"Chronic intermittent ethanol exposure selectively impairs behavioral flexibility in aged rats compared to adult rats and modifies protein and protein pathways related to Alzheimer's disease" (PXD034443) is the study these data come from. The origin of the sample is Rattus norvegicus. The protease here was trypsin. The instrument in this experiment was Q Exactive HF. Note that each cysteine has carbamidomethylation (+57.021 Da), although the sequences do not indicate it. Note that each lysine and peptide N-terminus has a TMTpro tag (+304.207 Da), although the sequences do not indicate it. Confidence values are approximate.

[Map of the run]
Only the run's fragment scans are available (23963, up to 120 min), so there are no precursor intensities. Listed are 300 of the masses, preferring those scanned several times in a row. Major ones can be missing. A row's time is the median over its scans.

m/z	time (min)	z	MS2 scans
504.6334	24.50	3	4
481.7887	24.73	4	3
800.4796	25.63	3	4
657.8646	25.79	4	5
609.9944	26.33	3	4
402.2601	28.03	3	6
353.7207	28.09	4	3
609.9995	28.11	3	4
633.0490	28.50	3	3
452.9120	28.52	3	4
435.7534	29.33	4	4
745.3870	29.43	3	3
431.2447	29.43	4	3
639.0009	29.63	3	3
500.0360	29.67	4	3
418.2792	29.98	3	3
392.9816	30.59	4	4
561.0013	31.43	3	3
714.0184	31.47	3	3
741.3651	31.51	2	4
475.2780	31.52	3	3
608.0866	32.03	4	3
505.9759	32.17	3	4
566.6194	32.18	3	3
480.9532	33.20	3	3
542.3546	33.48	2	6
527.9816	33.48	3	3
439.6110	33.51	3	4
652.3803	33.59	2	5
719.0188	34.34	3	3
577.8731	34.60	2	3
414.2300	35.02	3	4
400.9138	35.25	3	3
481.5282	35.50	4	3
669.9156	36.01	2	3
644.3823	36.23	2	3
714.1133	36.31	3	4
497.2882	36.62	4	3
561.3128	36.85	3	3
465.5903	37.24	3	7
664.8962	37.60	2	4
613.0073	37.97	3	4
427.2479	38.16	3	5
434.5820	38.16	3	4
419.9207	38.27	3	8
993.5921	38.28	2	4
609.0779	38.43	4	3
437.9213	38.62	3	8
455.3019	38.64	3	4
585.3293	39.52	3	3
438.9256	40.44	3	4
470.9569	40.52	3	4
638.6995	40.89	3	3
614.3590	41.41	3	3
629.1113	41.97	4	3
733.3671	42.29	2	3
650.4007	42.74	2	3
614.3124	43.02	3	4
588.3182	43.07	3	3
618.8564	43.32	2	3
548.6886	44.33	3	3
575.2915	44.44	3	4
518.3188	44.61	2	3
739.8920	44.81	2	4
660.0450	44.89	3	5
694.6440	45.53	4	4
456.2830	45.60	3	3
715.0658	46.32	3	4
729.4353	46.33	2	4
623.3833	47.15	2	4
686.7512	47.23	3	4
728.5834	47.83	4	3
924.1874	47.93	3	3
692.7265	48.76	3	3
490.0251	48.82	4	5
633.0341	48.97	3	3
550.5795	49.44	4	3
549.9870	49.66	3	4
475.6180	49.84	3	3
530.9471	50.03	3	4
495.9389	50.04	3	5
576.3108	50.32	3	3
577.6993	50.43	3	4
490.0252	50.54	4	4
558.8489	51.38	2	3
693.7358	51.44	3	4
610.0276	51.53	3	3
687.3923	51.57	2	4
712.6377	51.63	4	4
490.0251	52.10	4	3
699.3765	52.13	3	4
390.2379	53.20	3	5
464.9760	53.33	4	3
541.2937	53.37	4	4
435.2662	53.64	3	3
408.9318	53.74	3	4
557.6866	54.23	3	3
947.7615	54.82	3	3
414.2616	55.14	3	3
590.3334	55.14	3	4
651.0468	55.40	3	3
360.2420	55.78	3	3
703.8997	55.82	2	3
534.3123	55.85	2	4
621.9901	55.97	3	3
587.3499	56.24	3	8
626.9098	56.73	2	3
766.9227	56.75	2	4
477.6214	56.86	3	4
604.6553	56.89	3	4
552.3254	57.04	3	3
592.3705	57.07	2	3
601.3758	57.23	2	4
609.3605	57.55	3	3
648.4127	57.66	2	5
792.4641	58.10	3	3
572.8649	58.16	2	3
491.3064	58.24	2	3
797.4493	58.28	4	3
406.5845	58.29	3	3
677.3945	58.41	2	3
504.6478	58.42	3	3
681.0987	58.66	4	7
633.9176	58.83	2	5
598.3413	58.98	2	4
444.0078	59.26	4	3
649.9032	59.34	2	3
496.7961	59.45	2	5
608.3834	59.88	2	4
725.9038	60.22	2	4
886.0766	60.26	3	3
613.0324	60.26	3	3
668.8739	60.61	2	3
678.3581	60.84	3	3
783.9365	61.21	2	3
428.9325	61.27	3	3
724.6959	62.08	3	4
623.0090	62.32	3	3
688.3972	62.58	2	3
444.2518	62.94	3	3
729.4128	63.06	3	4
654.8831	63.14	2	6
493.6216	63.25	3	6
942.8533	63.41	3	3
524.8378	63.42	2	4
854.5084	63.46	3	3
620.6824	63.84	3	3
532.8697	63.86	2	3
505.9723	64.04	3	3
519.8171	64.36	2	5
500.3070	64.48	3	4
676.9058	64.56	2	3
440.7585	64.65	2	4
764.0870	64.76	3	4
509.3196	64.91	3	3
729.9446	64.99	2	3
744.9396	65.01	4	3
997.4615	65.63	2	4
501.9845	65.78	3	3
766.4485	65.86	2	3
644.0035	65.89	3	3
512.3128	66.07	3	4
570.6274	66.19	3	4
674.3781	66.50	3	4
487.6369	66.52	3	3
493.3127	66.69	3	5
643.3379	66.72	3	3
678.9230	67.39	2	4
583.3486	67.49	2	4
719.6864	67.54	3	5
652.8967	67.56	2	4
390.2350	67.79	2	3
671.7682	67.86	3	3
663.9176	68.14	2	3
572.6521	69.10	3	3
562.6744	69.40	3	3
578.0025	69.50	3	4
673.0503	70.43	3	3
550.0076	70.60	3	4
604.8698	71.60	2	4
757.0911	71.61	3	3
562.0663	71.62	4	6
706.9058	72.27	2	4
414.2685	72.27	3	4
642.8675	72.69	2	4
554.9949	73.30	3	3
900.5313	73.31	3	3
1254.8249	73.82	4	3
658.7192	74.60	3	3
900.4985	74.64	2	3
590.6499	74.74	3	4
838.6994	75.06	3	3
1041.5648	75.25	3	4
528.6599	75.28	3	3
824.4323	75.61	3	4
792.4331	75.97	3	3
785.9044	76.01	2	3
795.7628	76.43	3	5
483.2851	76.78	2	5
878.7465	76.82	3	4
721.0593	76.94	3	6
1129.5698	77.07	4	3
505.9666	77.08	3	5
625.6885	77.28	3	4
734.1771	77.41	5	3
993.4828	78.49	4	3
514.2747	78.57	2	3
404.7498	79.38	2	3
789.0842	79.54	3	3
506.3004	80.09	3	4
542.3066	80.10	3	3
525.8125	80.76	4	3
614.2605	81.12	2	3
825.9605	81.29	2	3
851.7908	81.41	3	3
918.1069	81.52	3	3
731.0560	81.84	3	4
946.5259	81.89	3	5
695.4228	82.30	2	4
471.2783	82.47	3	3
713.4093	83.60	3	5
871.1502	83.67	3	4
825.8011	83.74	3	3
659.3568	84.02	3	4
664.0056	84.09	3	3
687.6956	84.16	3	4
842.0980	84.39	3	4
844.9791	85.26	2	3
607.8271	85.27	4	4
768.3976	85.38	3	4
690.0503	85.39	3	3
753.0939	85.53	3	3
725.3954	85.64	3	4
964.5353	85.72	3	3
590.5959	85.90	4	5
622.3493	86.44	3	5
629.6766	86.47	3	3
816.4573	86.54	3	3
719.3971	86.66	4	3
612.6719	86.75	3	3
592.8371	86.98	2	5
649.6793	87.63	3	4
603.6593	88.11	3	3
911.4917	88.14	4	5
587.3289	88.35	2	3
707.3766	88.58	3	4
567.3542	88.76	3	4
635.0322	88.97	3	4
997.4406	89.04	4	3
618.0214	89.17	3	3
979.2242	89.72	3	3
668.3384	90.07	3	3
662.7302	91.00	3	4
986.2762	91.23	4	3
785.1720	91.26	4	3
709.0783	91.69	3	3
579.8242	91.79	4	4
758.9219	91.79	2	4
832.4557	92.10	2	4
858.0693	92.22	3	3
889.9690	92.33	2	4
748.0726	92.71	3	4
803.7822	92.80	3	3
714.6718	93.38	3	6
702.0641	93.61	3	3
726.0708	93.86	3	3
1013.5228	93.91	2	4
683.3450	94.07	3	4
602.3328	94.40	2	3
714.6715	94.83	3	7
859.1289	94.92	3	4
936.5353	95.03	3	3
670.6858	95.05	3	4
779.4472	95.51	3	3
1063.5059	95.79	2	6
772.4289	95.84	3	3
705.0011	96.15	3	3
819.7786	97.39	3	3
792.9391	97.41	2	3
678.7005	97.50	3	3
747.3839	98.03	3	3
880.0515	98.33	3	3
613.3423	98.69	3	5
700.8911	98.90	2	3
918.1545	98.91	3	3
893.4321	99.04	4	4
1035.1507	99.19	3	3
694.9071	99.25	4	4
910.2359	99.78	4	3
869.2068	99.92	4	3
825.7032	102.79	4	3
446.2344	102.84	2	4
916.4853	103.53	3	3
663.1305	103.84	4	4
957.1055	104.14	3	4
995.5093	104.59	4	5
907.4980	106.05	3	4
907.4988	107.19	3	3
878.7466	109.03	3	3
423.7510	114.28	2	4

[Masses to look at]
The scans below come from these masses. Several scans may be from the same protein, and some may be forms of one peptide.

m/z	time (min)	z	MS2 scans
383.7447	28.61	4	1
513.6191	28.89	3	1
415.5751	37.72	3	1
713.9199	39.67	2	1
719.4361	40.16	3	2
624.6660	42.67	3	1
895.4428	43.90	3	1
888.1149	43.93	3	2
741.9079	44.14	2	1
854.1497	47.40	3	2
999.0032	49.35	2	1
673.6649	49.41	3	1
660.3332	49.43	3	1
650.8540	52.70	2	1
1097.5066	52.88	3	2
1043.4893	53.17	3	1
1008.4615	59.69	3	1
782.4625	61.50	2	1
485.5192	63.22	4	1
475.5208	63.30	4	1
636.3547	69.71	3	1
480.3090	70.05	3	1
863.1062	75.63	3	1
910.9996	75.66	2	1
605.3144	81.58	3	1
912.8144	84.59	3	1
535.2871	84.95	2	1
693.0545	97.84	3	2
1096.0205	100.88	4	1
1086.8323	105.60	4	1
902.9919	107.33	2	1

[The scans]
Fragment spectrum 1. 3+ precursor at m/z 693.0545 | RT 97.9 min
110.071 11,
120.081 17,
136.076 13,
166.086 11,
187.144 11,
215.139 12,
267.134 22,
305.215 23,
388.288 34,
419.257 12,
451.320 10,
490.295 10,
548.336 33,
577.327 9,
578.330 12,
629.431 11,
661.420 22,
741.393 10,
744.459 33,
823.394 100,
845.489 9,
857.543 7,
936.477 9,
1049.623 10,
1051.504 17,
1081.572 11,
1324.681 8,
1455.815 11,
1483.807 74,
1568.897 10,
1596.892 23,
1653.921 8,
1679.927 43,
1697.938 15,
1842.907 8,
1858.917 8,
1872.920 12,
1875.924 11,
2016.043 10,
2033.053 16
Candidate: NASDMIDKLTLTF
Match probability: 0.99
Next best: none
Source protein: ATP synthase F(1) complex subunit gamma, mitochondrial (Atp5f1c, P35435)
Ion assignments: 120.081 immonium F, 166.086 y1, 187.144 int(LT-CO), 215.139 int(LT), 267.134 y2, 305.215 intact tag, 419.257 b1, 490.295 b2, 548.336 int(DK), 577.327 b3, 661.420 int(IDK), 823.394 b5, 936.477 b6, 1051.504 b7, 1455.815 a8, 1483.807 b8, 1568.897 a9, 1596.892 b9, 1679.927 b10-H2O, 1697.938 b10

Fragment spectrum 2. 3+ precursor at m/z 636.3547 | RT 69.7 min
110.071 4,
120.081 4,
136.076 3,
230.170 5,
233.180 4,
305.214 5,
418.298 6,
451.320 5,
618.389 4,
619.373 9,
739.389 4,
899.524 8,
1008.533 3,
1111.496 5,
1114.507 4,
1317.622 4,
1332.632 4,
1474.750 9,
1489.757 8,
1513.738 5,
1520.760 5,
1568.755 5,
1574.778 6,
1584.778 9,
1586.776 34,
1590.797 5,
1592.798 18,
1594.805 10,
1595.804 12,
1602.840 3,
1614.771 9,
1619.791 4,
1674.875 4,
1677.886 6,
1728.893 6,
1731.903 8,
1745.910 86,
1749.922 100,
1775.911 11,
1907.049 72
Candidate: none found

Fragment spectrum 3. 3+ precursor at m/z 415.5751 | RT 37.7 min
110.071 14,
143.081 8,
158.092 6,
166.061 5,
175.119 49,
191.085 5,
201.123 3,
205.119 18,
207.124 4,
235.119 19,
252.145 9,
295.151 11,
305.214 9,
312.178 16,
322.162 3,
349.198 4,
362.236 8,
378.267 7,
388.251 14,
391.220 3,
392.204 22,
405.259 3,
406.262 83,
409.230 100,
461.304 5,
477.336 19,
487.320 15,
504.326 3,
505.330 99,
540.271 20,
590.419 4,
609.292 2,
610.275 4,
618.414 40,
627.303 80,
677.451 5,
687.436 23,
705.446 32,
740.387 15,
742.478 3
Candidate: TVLSMPHR
Match probability: 0.99
Next best: none
Source protein: IQ motif and SEC7 domain-containing protein 3 (Iqsec3, Q76M68)
Ion assignments: 110.071 immonium H, 158.092 y1-NH3, 175.119 y1, 201.123 int(LS), 205.119 y3^2, 207.124 int(PH-CO), 235.119 int(PH), 295.151 y2-NH3, 305.214 intact tag, 312.178 y2, 378.267 a1, 391.220 y3-H2O, 392.204 y3-NH3, 406.262 b1, 409.230 y3, 477.336 a2, 487.320 b2-H2O, 505.330 b2, 540.271 y4, 590.419 a3, 609.292 y5-H2O, 610.275 y5-NH3, 618.414 b3, 627.303 y5, 677.451 a4, 687.436 b4-H2O, 705.446 b4, 740.387 y6

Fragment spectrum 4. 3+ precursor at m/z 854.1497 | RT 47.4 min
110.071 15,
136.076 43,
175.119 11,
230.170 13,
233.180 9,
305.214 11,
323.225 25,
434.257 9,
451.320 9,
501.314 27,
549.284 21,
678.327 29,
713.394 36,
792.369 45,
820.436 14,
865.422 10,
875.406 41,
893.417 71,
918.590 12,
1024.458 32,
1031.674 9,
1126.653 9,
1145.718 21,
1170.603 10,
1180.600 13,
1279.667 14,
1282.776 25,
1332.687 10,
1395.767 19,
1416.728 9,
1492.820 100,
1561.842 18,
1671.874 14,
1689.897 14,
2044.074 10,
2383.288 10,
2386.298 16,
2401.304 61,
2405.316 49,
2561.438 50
Candidate: no confident match

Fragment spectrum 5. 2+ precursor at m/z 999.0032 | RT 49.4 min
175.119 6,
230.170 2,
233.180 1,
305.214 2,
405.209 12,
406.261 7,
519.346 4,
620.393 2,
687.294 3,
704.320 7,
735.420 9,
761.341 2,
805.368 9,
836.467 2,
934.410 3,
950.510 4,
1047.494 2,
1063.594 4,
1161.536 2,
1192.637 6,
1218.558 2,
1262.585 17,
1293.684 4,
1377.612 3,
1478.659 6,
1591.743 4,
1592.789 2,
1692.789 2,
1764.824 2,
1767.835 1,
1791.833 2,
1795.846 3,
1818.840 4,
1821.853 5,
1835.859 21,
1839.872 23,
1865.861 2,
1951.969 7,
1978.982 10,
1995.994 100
Candidate: TITDTNLETPSDTER
Match probability: 0.99
Next best: none
Source protein: CRACD like (Cracdl, A0A8I6AQQ3)
Ion assignments: 175.119 y1, 305.214 intact tag, 405.209 y3, 406.261 b1, 519.346 b2, 620.393 b3, 687.294 y6-NH3, 704.320 y6, 735.420 b4, 805.368 y7, 836.467 b5, 934.410 y8, 950.510 b6, 1047.494 y9, 1063.594 b7, 1161.536 y10, 1192.637 b8, 1262.585 y11, 1293.684 b9, 1377.612 y12, 1478.659 y13, 1591.743 y14, 1592.789 b12

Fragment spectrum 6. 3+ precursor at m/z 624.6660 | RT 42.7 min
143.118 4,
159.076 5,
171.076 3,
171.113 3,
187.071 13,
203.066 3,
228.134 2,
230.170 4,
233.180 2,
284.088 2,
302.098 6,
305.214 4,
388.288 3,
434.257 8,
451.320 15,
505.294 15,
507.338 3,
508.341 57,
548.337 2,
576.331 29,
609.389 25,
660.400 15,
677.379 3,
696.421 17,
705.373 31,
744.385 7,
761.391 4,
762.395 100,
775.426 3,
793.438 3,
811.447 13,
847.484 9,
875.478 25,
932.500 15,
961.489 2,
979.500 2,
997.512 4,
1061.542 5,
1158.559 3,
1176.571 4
Candidate: EAAEGLGEDSTGK
Match probability: 0.99
Next best: none
Source protein: CRACD like (Cracdl, A0A8I6AQQ3)
Ion assignments: 143.118 int(GL-CO), 159.076 int(TG), 171.113 int(GL), 187.071 int(EG), 203.066 int(DS), 228.134 int(GLG), 284.088 int(GED-H2O), 302.098 int(GED), 305.214 intact tag, 434.257 b1, 451.320 y1, 505.294 b2, 508.341 y2, 548.337 a3, 576.331 b3, 609.389 y3, 677.379 a4, 696.421 y4, 705.373 b4, 744.385 b5-H2O, 762.395 b5, 793.438 y5-H2O, 811.447 y5, 847.484 a6, 875.478 b6, 932.500 b7, 979.500 y7-H2O, 997.512 y7, 1061.542 b8, 1158.559 b9-H2O, 1176.571 b9

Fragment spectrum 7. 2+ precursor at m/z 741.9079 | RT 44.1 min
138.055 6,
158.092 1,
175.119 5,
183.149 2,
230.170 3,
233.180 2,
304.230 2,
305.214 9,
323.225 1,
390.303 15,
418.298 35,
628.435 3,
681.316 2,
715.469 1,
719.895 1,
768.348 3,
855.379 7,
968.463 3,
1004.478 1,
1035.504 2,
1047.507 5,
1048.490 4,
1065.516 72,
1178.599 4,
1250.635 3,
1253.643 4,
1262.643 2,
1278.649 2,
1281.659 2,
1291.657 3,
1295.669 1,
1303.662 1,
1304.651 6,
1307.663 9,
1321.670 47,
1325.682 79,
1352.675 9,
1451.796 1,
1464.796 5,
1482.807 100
Candidate: LPISSGSTSSSR
Match probability: 0.99
Next best: none
Source protein: Adhesion G-protein coupled receptor G1 (Adgrg1, Q8K3V3)
Ion assignments: 158.092 y1-NH3, 175.119 y1, 305.214 intact tag, 390.303 a1, 418.298 b1, 628.435 b3, 681.316 y7, 715.469 b4, 768.348 y8, 855.379 y9, 968.463 y10, 1047.507 y11-H2O, 1048.490 y11-NH3, 1065.516 y11, 1482.807 prec

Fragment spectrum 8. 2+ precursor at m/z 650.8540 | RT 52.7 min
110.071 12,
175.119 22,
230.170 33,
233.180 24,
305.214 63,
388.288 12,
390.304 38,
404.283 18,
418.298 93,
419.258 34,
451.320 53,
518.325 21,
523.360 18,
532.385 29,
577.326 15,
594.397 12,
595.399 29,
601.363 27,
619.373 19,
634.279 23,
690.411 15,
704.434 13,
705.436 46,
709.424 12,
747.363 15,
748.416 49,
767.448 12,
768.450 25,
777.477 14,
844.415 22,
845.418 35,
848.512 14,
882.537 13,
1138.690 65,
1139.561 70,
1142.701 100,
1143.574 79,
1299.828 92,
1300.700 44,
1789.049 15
Candidate: ASNLLCYR
Match probability: 0.90
Next best: none
Source protein: Adhesion G-protein coupled receptor G1 (Adgrg1, Q8K3V3)
Ion assignments: 175.119 y1, 305.214 intact tag, 577.326 b3, 690.411 b4, 1300.700 prec

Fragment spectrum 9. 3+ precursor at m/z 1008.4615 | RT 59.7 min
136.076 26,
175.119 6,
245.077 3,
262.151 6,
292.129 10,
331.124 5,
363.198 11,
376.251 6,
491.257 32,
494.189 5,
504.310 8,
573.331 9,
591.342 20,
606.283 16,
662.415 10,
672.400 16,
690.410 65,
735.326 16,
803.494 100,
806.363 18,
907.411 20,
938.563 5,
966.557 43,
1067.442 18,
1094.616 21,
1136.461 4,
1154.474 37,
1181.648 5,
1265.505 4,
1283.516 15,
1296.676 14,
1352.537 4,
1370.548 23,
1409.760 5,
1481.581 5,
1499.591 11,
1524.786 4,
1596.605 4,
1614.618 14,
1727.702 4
Candidate: AQSVLYQSDLDESESCTAEDGATSR
Match probability: 0.99
Next best: none
Source protein: Adhesion G protein-coupled receptor L1 (Adgrl1, O88917)
Ion assignments: 136.076 immonium Y, 175.119 y1, 245.077 int(DE), 262.151 y2, 292.129 int(YQ), 331.124 int(QSD), 363.198 y3, 376.251 b1, 491.257 y5, 494.189 int(YQSD), 504.310 b2, 573.331 b3-H2O, 591.342 b3, 606.283 y6, 662.415 a4, 672.400 b4-H2O, 690.410 b4, 735.326 y7, 803.494 b5, 806.363 y8, 907.411 y9, 938.563 a6, 966.557 b6, 1067.442 y10, 1094.616 b7, 1136.461 y11-H2O, 1154.474 y11, 1181.648 b8, 1265.505 y12-H2O, 1283.516 y12, 1296.676 b9, 1352.537 y13-H2O, 1370.548 y13, 1409.760 b10, 1481.581 y14-H2O, 1499.591 y14, 1524.786 b11, 1596.605 y15-H2O, 1614.618 y15, 1727.702 y16

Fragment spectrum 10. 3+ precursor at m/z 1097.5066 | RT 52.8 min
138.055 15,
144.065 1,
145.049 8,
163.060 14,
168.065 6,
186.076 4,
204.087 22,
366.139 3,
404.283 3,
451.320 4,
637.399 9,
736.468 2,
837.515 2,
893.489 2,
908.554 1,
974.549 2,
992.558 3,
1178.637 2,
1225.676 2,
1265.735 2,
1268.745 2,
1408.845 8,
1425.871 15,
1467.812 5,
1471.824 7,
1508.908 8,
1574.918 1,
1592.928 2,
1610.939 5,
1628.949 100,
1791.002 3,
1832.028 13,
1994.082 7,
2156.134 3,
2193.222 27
Candidate: VN[Glycan:HexNAc2Hex9]ATVWK
Match probability: 0.90
Next best: none
Source protein: Adhesion G-protein coupled receptor G1 (Adgrg1, Q8K3V3)
Ion assignments: 138.055 HexNAc fragment, 144.065 HexNAc fragment, 168.065 HexNAc-2H2O, 186.076 HexNAc-H2O, 204.087 HexNAc, 366.139 HexHexNAc, 404.283 b1, 451.320 y1, 637.399 y2, 736.468 y3, 837.515 y4, 908.554 y5, 1425.871 Y0, 1628.949 Y1, 1832.028 Y2, 1994.082 Y3, 2156.134 Y4

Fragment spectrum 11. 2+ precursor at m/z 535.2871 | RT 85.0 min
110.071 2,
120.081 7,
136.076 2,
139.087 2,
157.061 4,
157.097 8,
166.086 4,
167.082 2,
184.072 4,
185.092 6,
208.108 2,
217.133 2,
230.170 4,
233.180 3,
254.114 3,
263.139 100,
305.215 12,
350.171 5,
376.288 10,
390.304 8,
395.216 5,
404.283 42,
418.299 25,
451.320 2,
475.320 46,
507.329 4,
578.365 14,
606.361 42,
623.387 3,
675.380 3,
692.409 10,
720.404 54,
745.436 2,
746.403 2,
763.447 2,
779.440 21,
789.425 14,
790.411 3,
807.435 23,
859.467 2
Candidate: LGMNSPF
Match probability: 0.99
Next best: none
Source protein: Transmembrane protein 94 (Tmem94, A0A8I6AA40)
Ion assignments: 120.081 immonium F, 157.097 int(SP-CO), 166.086 y1, 167.082 int(SP-H2O), 185.092 int(SP), 263.139 y2, 305.215 intact tag, 350.171 y3, 390.304 a1, 418.299 b1, 475.320 b2, 578.365 a3, 606.361 b3, 692.409 a4, 720.404 b4, 779.440 a5, 789.425 b5-H2O, 790.411 b5-NH3, 807.435 b5

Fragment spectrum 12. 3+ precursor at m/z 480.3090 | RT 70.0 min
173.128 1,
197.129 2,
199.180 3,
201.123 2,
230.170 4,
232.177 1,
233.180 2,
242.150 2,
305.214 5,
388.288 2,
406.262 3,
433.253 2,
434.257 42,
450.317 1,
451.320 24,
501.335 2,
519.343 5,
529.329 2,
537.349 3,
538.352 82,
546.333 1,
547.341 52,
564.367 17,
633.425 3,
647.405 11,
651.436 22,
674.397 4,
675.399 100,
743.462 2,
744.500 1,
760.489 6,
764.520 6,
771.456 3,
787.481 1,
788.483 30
Candidate: ELQLLSK
Match probability: 0.99
Next best: none
Source protein: Adhesion G-protein coupled receptor G1 (Adgrg1, Q8K3V3)
Ion assignments: 173.128 int(LS-CO), 201.123 int(LS), 242.150 int(LQ), 305.214 intact tag, 406.262 a1, 434.257 b1, 451.320 y1, 519.343 a2, 529.329 b2-H2O, 538.352 y2, 547.341 b2, 633.425 y3-H2O, 647.405 a3, 651.436 y3, 675.399 b3, 760.489 a4, 764.520 y4, 771.456 b4-NH3, 788.483 b4

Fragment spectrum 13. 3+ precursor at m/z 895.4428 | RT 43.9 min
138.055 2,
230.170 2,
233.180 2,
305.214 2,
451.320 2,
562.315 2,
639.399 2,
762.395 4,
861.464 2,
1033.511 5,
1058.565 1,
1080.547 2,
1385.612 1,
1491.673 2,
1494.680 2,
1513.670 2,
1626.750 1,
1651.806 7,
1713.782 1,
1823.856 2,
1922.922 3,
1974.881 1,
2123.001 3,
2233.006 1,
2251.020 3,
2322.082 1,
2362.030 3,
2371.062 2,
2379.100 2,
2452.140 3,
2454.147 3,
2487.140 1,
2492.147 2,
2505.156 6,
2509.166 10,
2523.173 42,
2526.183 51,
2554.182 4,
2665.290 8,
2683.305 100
Candidate: GAEAEVGDNSEQLSSSSASTK and a sodium ion in place of a proton (+21.982 Da), position not fixed by the fragments
Match probability: 0.40
Next best: none
Source protein: IQ motif and SEC7 domain-containing protein 3 (Iqsec3, Q76M68), if the peptide is right
Ion assignments: 305.214 intact tag, 451.320 y1, 562.315 b3, 639.399 y3, 762.395 b5, 861.464 b6, 1033.511 b8, 1058.565 y8, 1385.612 b11, 1513.670 b12, 1626.750 b13, 1651.806 y13, 1713.782 b14, 1823.856 y15, 1922.922 y16, 1974.881 b17, 2123.001 y18

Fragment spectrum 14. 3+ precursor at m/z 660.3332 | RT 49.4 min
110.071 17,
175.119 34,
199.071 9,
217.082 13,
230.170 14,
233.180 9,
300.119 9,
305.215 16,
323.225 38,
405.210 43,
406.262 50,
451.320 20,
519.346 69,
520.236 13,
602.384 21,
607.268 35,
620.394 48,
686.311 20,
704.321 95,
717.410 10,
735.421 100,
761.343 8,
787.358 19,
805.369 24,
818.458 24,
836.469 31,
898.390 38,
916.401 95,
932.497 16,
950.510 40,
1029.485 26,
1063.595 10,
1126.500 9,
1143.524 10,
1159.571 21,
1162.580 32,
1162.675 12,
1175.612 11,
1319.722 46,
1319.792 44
Against scan 5, the neutral mass is about 18.01 Da lighter. Shared peaks include scan 5's b3, b4, b5, b6, b7, y1, y3 and y6. Moved by the same mass: scan 5's y7 to 787.358, y8 to 916.401, y9 to 1029.485, y10 to 1143.524.
Candidate: TITDTNLET[Dehydrated]PSDTER
Match probability: 0.65
Next best: TITDTNLE[Dehydrated]TPSDTER (0.25)
Localization is not certain.
Source protein: CRACD like (Cracdl, A0A8I6AQQ3)
Ion assignments, assuming the first: 175.119 y1, 199.071 int(TD-H2O), 217.082 int(TD), 300.119 int(PSD), 305.215 intact tag, 405.210 y3, 406.262 b1, 519.346 b2, 520.236 y4, 602.384 b3-H2O, 607.268 y5, 620.394 b3, 686.311 y6-H2O, 704.321 y6, 717.410 b4-H2O, 735.421 b4, 787.358 y7, 818.458 b5-H2O, 836.469 b5, 898.390 y8-H2O, 916.401 y8, 932.497 b6-H2O, 950.510 b6, 1029.485 y9, 1063.595 b7, 1126.500 y10-NH3, 1143.524 y10, 1175.612 b8-NH3

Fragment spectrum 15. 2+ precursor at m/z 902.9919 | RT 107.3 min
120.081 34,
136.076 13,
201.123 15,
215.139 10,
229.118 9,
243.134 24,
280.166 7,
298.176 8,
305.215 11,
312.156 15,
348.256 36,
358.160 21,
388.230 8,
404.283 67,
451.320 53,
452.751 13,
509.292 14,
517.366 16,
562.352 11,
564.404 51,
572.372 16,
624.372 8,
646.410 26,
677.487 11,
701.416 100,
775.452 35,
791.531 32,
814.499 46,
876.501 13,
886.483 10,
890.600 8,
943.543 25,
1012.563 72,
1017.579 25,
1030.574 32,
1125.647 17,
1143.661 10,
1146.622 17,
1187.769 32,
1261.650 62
Candidate: VLEEELEDLELGL
Match probability: 0.99
Next best: none
Source protein: PYM homolog 1, exon junction complex associated factor (Pym1, A0ABK0LHF8)
Ion assignments: 305.215 intact tag, 358.160 int(LED), 404.283 b1, 517.366 b2, 646.410 b3, 775.452 b4, 886.483 b5-H2O, 1017.579 b6, 1146.622 b7, 1261.650 b8

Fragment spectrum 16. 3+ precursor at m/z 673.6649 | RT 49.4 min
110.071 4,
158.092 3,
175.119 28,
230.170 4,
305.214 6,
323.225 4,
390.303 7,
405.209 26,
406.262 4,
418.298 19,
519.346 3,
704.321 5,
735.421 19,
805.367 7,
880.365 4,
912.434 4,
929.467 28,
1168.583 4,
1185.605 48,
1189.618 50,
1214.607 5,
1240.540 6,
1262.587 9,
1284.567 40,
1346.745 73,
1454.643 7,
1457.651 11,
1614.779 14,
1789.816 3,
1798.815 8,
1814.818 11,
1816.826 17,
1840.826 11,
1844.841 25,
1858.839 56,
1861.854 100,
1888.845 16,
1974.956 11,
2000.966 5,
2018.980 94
Compared with scan 5, this peptide measures about 21.98 Da heavier. The peaks in common include that scan's b1, b2, b4, y1, y3, y6 and y7. Shifted by that mass: scan 5's b12 to 1614.779, y11 to 1284.567.
Candidate: TITDTNLETPSDTER with a sodium ion in place of a proton (+21.982 Da) (unlocalised)
Match probability: 0.90
Next best: none
Source protein: CRACD like (Cracdl, A0A8I6AQQ3)
Ion assignments: 158.092 y1-NH3, 175.119 y1, 305.214 intact tag, 405.209 y3, 406.262 b1, 519.346 b2, 704.321 y6, 735.421 b4, 805.367 y7, 1284.567 y11, 1614.779 b12, 2018.980 prec

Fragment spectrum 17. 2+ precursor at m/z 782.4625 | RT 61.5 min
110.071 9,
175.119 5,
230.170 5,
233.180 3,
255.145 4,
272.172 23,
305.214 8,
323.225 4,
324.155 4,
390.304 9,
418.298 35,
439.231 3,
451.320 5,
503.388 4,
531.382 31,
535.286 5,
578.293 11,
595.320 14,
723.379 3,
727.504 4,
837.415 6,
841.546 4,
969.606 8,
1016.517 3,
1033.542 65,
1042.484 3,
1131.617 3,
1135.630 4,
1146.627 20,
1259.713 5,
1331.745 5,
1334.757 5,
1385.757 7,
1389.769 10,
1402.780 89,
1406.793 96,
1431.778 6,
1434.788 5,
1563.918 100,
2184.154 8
Candidate: LIPVNQPPEPR
Match probability: 0.99
Next best: none
Source protein: CRACD like (Cracdl, A0A8I6AQQ3)
Ion assignments: 175.119 y1, 255.145 y2-NH3, 272.172 y2, 305.214 intact tag, 324.155 int(PPE), 390.304 a1, 418.298 b1, 439.231 int(PVNQ), 503.388 a2, 531.382 b2, 578.293 y5-NH3, 595.320 y5, 723.379 y6, 727.504 b4, 837.415 y7, 841.546 b5, 969.606 b6, 1016.517 y9-NH3, 1033.542 y9, 1146.627 y10, 1563.918 prec

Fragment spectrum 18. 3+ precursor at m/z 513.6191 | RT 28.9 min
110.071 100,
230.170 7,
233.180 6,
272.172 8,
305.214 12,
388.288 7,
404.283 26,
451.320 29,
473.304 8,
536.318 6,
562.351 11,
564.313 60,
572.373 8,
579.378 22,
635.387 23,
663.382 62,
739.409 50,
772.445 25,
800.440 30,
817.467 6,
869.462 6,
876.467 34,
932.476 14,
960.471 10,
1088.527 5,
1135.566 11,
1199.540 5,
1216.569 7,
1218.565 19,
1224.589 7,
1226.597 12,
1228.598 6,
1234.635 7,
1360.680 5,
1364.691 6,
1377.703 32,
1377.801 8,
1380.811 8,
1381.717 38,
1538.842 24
Candidate: VCVHCQK
Match probability: 0.99
Next best: none
Source protein: Synaptotagmin-like protein 5 (Sytl5, Q812E4)
Ion assignments: 110.071 immonium H, 305.214 intact tag, 404.283 b1, 451.320 y1, 536.318 a2, 562.351 y2-NH3, 564.313 b2, 579.378 y2, 635.387 a3, 663.382 b3, 739.409 y3, 772.445 a4, 800.440 b4, 876.467 y4, 932.476 a5, 960.471 b5, 1088.527 b6, 1135.566 y6, 1538.842 prec

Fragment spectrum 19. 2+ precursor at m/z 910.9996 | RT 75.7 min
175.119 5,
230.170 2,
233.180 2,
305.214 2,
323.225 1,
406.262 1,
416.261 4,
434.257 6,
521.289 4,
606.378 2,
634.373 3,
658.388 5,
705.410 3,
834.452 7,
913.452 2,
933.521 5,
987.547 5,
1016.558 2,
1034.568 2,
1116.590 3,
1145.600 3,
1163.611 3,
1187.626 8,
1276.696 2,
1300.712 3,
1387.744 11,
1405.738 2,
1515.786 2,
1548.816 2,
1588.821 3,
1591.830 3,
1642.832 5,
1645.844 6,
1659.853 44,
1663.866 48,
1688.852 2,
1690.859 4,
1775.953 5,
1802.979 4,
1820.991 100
Candidate: ESIAEVTELEQIR
Match probability: 0.99
Next best: none
Source protein: IQ motif and SEC7 domain-containing protein 3 (Iqsec3, Q76M68)
Ion assignments: 175.119 y1, 305.214 intact tag, 406.262 a1, 416.261 y3, 434.257 b1, 521.289 b2, 606.378 a3, 634.373 b3, 658.388 y5, 705.410 b4, 834.452 b5, 933.521 b6, 987.547 y8, 1016.558 b7-H2O, 1034.568 b7, 1116.590 y9, 1145.600 b8-H2O, 1163.611 b8, 1187.626 y10, 1276.696 b9, 1300.712 y11, 1387.744 y12, 1405.738 b10, 1515.786 b11-H2O, 1820.991 prec

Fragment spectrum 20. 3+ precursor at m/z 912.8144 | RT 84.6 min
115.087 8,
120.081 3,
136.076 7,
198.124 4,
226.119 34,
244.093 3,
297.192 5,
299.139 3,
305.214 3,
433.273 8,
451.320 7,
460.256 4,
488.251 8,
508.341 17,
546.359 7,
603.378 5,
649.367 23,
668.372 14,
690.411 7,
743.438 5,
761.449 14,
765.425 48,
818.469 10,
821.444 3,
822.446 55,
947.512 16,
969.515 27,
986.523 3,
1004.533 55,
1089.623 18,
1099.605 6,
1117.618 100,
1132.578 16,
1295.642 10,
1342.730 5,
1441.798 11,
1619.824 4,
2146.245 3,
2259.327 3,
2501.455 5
Candidate: QLGSAGEGLPQVYYFGPCGK
Match probability: 0.99
Next best: none
Source protein: Casein kinase I isoform gamma-1 (Csnk1g1, Q62761)
Ion assignments: 120.081 immonium F, 136.076 immonium Y, 198.124 int(PQ-CO), 226.119 int(PQ), 244.093 int(GEG), 305.214 intact tag, 433.273 b1, 451.320 y1, 488.251 int(PQVY), 508.341 y2, 546.359 b2, 603.378 b3, 668.372 y3, 690.411 b4, 743.438 b5-H2O, 761.449 b5, 765.425 y4, 818.469 b6, 822.446 y5, 947.512 b7, 969.515 y6, 986.523 b8-H2O, 1004.533 b8, 1089.623 a9, 1099.605 b9-H2O, 1117.618 b9, 1132.578 y7, 1295.642 y8, 1342.730 b11, 1441.798 b12, 1619.824 y11

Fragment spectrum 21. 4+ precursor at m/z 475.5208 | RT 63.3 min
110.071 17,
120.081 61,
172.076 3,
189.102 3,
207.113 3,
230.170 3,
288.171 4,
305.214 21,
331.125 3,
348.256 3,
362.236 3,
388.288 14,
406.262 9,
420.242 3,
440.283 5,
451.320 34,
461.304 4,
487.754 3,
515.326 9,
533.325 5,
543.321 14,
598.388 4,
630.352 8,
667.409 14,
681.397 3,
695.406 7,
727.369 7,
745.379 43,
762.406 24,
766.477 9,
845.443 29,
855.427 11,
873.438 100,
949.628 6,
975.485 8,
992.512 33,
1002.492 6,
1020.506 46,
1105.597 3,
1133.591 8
Candidate: THSDQFLVS[Dehydrated]FK
Match probability: 0.90
Next best: none
Source protein: ATP synthase F(1) complex subunit gamma, mitochondrial (Atp5f1c, P35435)
Ion assignments: 110.071 immonium H, 120.081 immonium F, 305.214 intact tag, 331.125 int(SDQ), 406.262 b1, 440.283 y5^2, 451.320 y1, 515.326 a2, 543.321 b2, 598.388 y2, 630.352 b3, 667.409 y3, 727.369 b4-H2O, 745.379 b4, 766.477 y4, 845.443 a5, 855.427 b5-H2O, 873.438 b5, 992.512 a6, 1002.492 b6-H2O, 1020.506 b6, 1105.597 a7, 1133.591 b7

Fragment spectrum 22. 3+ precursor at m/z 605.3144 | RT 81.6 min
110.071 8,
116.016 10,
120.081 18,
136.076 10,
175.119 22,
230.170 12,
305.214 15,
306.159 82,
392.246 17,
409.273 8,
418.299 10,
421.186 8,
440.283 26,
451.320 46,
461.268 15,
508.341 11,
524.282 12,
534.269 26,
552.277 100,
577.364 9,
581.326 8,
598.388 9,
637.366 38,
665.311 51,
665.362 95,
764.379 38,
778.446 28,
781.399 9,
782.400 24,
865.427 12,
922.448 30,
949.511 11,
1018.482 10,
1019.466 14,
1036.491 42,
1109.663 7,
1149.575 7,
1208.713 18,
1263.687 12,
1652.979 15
Candidate: SCILNGTVMLDMR
Match probability: 0.99
Next best: none
Source protein: Sodium bicarbonate cotransporter 3 (Slc4a7, Q9R1N3)
Ion assignments: 175.119 y1, 305.214 intact tag, 306.159 y2, 392.246 b1, 421.186 y3, 524.282 a2, 534.269 y4, 552.277 b2, 637.366 a3, 665.311 y5, 665.362 b3, 764.379 y6, 778.446 b4, 865.427 y7, 922.448 y8, 949.511 b6, 1018.482 y9-H2O, 1019.466 y9-NH3, 1036.491 y9, 1149.575 y10

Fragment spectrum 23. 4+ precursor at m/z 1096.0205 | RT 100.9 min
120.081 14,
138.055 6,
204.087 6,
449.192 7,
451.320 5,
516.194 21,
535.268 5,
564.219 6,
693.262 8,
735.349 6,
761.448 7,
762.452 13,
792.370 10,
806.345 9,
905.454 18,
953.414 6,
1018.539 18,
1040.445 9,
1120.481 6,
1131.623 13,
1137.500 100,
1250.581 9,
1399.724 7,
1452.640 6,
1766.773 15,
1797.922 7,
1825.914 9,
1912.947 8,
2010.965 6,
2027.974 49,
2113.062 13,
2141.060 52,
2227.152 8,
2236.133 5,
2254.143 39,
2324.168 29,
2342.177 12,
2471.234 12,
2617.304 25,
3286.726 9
Candidate: DDAEGLLLLEEEGHSDLISFQPTDSDIPSFLEDCNR
Match probability: 0.99
Next best: none
Source protein: Transmembrane protein 94 (Tmem94, A0A8I6AA40)
Ion assignments: 120.081 immonium F, 449.192 y3, 516.194 int(PTDSD), 535.268 b2, 564.219 y4, 693.262 y5, 735.349 b4, 792.370 b5, 806.345 y6, 905.454 b6, 953.414 y7, 1018.539 b7, 1040.445 y8, 1120.481 y9-NH3, 1131.623 b8, 1137.500 y9, 1250.581 y10, 1452.640 y12, 1797.922 a14, 1825.914 b14, 1912.947 b15, 2027.974 b16, 2113.062 a17, 2141.060 b17, 2236.133 b18-H2O, 2254.143 b18

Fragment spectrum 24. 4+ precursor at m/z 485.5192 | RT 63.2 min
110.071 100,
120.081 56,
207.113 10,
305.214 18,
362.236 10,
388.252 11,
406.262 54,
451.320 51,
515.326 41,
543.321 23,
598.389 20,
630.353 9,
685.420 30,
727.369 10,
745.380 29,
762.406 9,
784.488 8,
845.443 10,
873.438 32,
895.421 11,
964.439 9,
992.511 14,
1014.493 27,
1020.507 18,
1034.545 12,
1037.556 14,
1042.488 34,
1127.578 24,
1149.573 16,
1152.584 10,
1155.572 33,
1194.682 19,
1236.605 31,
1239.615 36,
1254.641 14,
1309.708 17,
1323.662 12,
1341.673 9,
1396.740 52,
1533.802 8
Candidate: none found

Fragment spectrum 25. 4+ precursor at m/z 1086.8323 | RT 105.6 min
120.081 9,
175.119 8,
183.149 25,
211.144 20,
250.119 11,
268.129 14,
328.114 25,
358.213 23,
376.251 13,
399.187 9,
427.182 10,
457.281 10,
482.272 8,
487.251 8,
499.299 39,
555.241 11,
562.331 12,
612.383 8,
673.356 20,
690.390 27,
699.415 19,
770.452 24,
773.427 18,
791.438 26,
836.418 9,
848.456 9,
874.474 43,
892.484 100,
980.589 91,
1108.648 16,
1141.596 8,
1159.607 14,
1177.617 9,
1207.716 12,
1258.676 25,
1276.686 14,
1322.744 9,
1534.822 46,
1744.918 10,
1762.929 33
Candidate: AWQTTPSTVSATNLIYPIFVTDVPDDVQPIASLPGVAR
Match probability: 0.90
Next best: none
Source protein: Delta-aminolevulinic acid dehydratase (Alad, P06214)
Ion assignments: 120.081 immonium F, 175.119 y1, 183.149 int(PI-CO), 211.144 int(PI), 328.114 int(PDD), 358.213 int(PIF), 376.251 b1, 427.182 int(DVPD), 457.281 int(PIFV), 482.272 y5-NH3, 499.299 y5, 555.241 int(PDDVQ), 562.331 b2, 612.383 y6, 673.356 b3-NH3, 690.390 b3, 699.415 y7, 770.452 y8, 773.427 b4-H2O, 791.438 b4, 874.474 b5-H2O, 892.484 b5, 980.589 y10, 1108.648 y11, 1159.607 b8-H2O, 1177.617 b8, 1207.716 y12, 1258.676 b9-H2O, 1276.686 b9, 1322.744 y13, 1534.822 y15, 1744.918 b14-H2O, 1762.929 b14

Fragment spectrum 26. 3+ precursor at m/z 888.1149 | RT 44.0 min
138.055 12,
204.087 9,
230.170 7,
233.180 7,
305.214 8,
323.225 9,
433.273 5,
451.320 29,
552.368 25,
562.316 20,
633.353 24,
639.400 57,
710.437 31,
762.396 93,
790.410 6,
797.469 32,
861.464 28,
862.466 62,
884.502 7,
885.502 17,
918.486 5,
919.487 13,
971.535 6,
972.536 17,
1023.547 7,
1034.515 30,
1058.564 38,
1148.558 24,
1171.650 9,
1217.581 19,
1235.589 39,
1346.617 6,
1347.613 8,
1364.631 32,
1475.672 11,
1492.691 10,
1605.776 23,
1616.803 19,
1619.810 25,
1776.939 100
Candidate: GAEAEVGDNSEQLSSSSASTK
Match probability: 0.99
Next best: none
Source protein: IQ motif and SEC7 domain-containing protein 3 (Iqsec3, Q76M68)
Ion assignments: 305.214 intact tag, 433.273 b2, 451.320 y1, 552.368 y2, 562.316 b3, 633.353 b4, 639.400 y3, 710.437 y4, 762.396 b5, 797.469 y5, 861.464 b6, 884.502 y6, 918.486 b7, 971.535 y7, 1058.564 y8, 1171.650 y9

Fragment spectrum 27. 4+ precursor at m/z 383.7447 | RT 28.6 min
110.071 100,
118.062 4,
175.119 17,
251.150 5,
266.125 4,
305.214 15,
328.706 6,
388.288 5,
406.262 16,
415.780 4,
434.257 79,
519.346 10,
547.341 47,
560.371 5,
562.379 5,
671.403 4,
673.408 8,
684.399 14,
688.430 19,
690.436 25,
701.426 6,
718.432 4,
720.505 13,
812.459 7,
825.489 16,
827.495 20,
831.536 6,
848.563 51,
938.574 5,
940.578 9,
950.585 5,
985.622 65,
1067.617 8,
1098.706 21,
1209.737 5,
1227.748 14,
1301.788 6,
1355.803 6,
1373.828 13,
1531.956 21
Candidate: ELHQLKR
Match probability: 0.99
Next best: none
Source protein: CRACD like (Cracdl, A0A8I6AQQ3)
Ion assignments: 110.071 immonium H, 175.119 y1, 251.150 int(LH), 266.125 int(HQ), 305.214 intact tag, 406.262 a1, 434.257 b1, 519.346 a2, 547.341 b2, 684.399 b3, 720.505 y3, 812.459 b4, 831.536 y4-NH3, 848.563 y4, 985.622 y5, 1098.706 y6, 1531.956 prec

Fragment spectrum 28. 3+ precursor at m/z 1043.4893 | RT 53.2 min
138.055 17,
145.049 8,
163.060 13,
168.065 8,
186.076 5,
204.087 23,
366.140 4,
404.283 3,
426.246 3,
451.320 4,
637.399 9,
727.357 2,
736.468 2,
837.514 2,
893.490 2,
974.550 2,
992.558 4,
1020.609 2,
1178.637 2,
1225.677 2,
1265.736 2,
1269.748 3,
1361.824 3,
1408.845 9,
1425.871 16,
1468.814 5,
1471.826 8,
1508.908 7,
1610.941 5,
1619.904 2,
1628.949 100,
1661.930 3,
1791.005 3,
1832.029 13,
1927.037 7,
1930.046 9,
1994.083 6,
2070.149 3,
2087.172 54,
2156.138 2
Candidate: VN[Glycan:HexNAc2Hex8]ATVWK
Match probability: 0.90
Next best: none
Source protein: Adhesion G-protein coupled receptor G1 (Adgrg1, Q8K3V3)
Ion assignments: 138.055 HexNAc fragment, 168.065 HexNAc-2H2O, 186.076 HexNAc-H2O, 204.087 HexNAc, 366.140 HexHexNAc, 404.283 b1, 451.320 y1, 637.399 y2, 736.468 y3, 837.514 y4, 1425.871 Y0, 1628.949 Y1, 1832.029 Y2, 1994.083 Y3, 2156.138 Y4

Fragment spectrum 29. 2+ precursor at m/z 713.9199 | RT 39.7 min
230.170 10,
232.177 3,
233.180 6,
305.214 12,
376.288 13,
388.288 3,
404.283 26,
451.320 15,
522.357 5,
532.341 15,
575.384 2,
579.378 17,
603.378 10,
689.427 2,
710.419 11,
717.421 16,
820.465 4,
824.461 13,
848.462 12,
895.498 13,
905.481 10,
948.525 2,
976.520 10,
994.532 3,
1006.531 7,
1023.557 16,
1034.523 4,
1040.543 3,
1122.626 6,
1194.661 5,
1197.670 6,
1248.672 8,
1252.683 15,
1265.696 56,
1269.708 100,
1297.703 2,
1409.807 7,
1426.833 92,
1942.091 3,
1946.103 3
Candidate: VQANMGAK
Match probability: 0.99
Next best: none
Source protein: Methylmalonate-semialdehyde/malonate-semialdehyde dehydrogenase [acylating], mitochondrial (Aldh6a1, Q02253)
Ion assignments: 305.214 intact tag, 376.288 a1, 404.283 b1, 451.320 y1, 522.357 y2, 532.341 b2, 575.384 a3, 579.378 y3, 603.378 b3, 689.427 a4, 710.419 y4, 717.421 b4, 820.465 a5, 824.461 y5, 848.462 b5, 895.498 y6, 905.481 b6, 948.525 a7, 976.520 b7, 1006.531 y7-NH3, 1023.557 y7, 1426.833 prec

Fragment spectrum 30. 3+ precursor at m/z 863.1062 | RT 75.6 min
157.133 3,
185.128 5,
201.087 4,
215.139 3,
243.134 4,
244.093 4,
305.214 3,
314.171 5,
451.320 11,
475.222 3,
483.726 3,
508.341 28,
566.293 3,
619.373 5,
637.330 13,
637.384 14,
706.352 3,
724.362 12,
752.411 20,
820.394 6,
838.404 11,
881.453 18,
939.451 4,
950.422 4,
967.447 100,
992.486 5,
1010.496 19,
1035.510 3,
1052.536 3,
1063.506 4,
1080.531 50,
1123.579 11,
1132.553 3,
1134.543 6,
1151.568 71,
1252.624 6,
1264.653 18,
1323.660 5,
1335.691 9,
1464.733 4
Candidate: TCASNELALAELEEDEGK
Match probability: 0.99
Next best: none
Source protein: Ras-related protein Rab-15 (Rab15, P35289)
Ion assignments: 157.133 int(LA-CO), 185.128 int(LA), 201.087 int(AE), 215.139 int(EL-CO), 243.134 int(EL), 244.093 int(NE), 305.214 intact tag, 314.171 int(ELA), 451.320 y1, 508.341 y2, 566.293 b2, 619.373 y3-H2O, 637.330 b3, 637.384 y3, 706.352 b4-H2O, 724.362 b4, 752.411 y4, 820.394 b5-H2O, 838.404 b5, 881.453 y5, 939.451 a6, 950.422 b6-NH3, 967.447 b6, 992.486 y6-H2O, 1010.496 y6, 1052.536 a7, 1063.506 b7-NH3, 1080.531 b7, 1123.579 y7, 1134.543 b8-NH3, 1151.568 b8, 1252.624 y8, 1264.653 b9, 1323.660 y9, 1335.691 b10, 1464.733 b11

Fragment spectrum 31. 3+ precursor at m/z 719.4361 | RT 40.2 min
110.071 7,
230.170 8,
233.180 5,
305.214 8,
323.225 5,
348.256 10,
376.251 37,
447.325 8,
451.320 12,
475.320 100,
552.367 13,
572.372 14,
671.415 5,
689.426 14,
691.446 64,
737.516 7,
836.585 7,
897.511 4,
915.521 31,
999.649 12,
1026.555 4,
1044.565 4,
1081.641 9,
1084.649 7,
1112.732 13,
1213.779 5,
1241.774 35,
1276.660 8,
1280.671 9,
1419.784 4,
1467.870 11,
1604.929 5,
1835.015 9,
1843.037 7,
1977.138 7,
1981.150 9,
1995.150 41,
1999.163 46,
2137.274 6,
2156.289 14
Candidate: KVYLEPEHTK
Match probability: 0.99
Next best: none
Source protein: MOB kinase activator 2 (Mob2, A0ABK0LBN8)
Ion assignments: 110.071 immonium H, 305.214 intact tag, 451.320 y1, 552.367 y2, 671.415 y3-H2O, 689.426 y3, 737.516 b1, 836.585 b2, 897.511 y5-H2O, 915.521 y5, 999.649 b3, 1026.555 y6-H2O, 1044.565 y6, 1112.732 b4, 1213.779 a5, 1241.774 b5, 1419.784 y9, 1467.870 b7, 1604.929 b8, 2156.289 prec

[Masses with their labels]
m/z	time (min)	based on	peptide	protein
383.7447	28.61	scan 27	ELHQLKR	Cracdl
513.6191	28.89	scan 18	VCVHCQK	Sytl5
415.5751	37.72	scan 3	TVLSMPHR	Iqsec3
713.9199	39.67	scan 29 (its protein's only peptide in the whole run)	VQANMGAK	Aldh6a1 (rests on one peptide)
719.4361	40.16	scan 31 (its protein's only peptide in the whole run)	KVYLEPEHTK	Mob2 (rests on one peptide)
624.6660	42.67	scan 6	EAAEGLGEDSTGK	Cracdl
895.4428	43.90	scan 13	GAEAEVGDNSEQLSSSSASTK plus a sodium ion in place of a proton (+21.982 Da), site not determined (only a guess)	Iqsec3, if the peptide is right
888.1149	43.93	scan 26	GAEAEVGDNSEQLSSSSASTK	Iqsec3
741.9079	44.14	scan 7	LPISSGSTSSSR	Adgrg1
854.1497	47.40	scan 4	unknown	-
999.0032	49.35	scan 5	TITDTNLETPSDTER	Cracdl
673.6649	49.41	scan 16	TITDTNLETPSDTER, carrying a sodium ion in place of a proton (+21.982 Da) at an undetermined site	Cracdl
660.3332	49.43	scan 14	TITDTNLET[Dehydrated]PSDTER (site uncertain)	Cracdl
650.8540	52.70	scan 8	ASNLLCYR	Adgrg1
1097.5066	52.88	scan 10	VN[Glycan:HexNAc2Hex9]ATVWK	Adgrg1
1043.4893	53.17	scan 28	VN[Glycan:HexNAc2Hex8]ATVWK	Adgrg1
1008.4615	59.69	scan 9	AQSVLYQSDLDESESCTAEDGATSR	Adgrl1
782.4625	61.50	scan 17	LIPVNQPPEPR	Cracdl
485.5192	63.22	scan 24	unknown	-
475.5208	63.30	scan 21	THSDQFLVS[Dehydrated]FK	Atp5f1c
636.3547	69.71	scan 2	unknown	-
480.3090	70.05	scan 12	ELQLLSK	Adgrg1
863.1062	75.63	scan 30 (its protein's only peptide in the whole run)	TCASNELALAELEEDEGK	Rab15 (rests on one peptide)
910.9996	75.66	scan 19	ESIAEVTELEQIR	Iqsec3
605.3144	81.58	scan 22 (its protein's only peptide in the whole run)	SCILNGTVMLDMR	Slc4a7 (rests on one peptide)
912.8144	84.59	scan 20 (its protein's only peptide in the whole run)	QLGSAGEGLPQVYYFGPCGK	Csnk1g1 (rests on one peptide)
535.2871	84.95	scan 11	LGMNSPF	Tmem94
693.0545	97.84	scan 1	NASDMIDKLTLTF	Atp5f1c
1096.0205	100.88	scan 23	DDAEGLLLLEEEGHSDLISFQPTDSDIPSFLEDCNR	Tmem94
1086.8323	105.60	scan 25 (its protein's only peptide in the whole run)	AWQTTPSTVSATNLIYPIFVTDVPDDVQPIASLPGVAR	Alad (rests on one peptide)
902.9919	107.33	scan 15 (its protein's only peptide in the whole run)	VLEEELEDLELGL	Pym1 (rests on one peptide)

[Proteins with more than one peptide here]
- Scans 1 and 21: 2 peptides of ATP synthase F(1) complex subunit gamma, mitochondrial (Atp5f1c, P35435). These scans cover residues 119-129 and 238-250 of its 273 residues.
- Scans 3, 19 and 26: 3 peptides of IQ motif and SEC7 domain-containing protein 3 (Iqsec3, Q76M68). These scans cover residues 587-607, 863-870 and 978-990 of its 1194 residues. Scan 13 may belong here too.
- Scans 5, 6, 14, 16, 17 and 27: 4 peptides of CRACD like (Cracdl, A0A8I6AQQ3). These scans cover residues 41-53, 650-664, 983-993 and 1124-1130 of its 1160 residues.
- Scans 7, 8, 10, 12 and 28: 4 peptides of Adhesion G-protein coupled receptor G1 (Adgrg1, Q8K3V3). These scans cover residues 116-123, 182-188, 233-239 and 675-686 of its 687 residues.
- Scans 11 and 23: 2 peptides of Transmembrane protein 94 (Tmem94, A0A8I6AA40). These scans cover residues 971-1006 and 1408-1414 of its 1414 residues.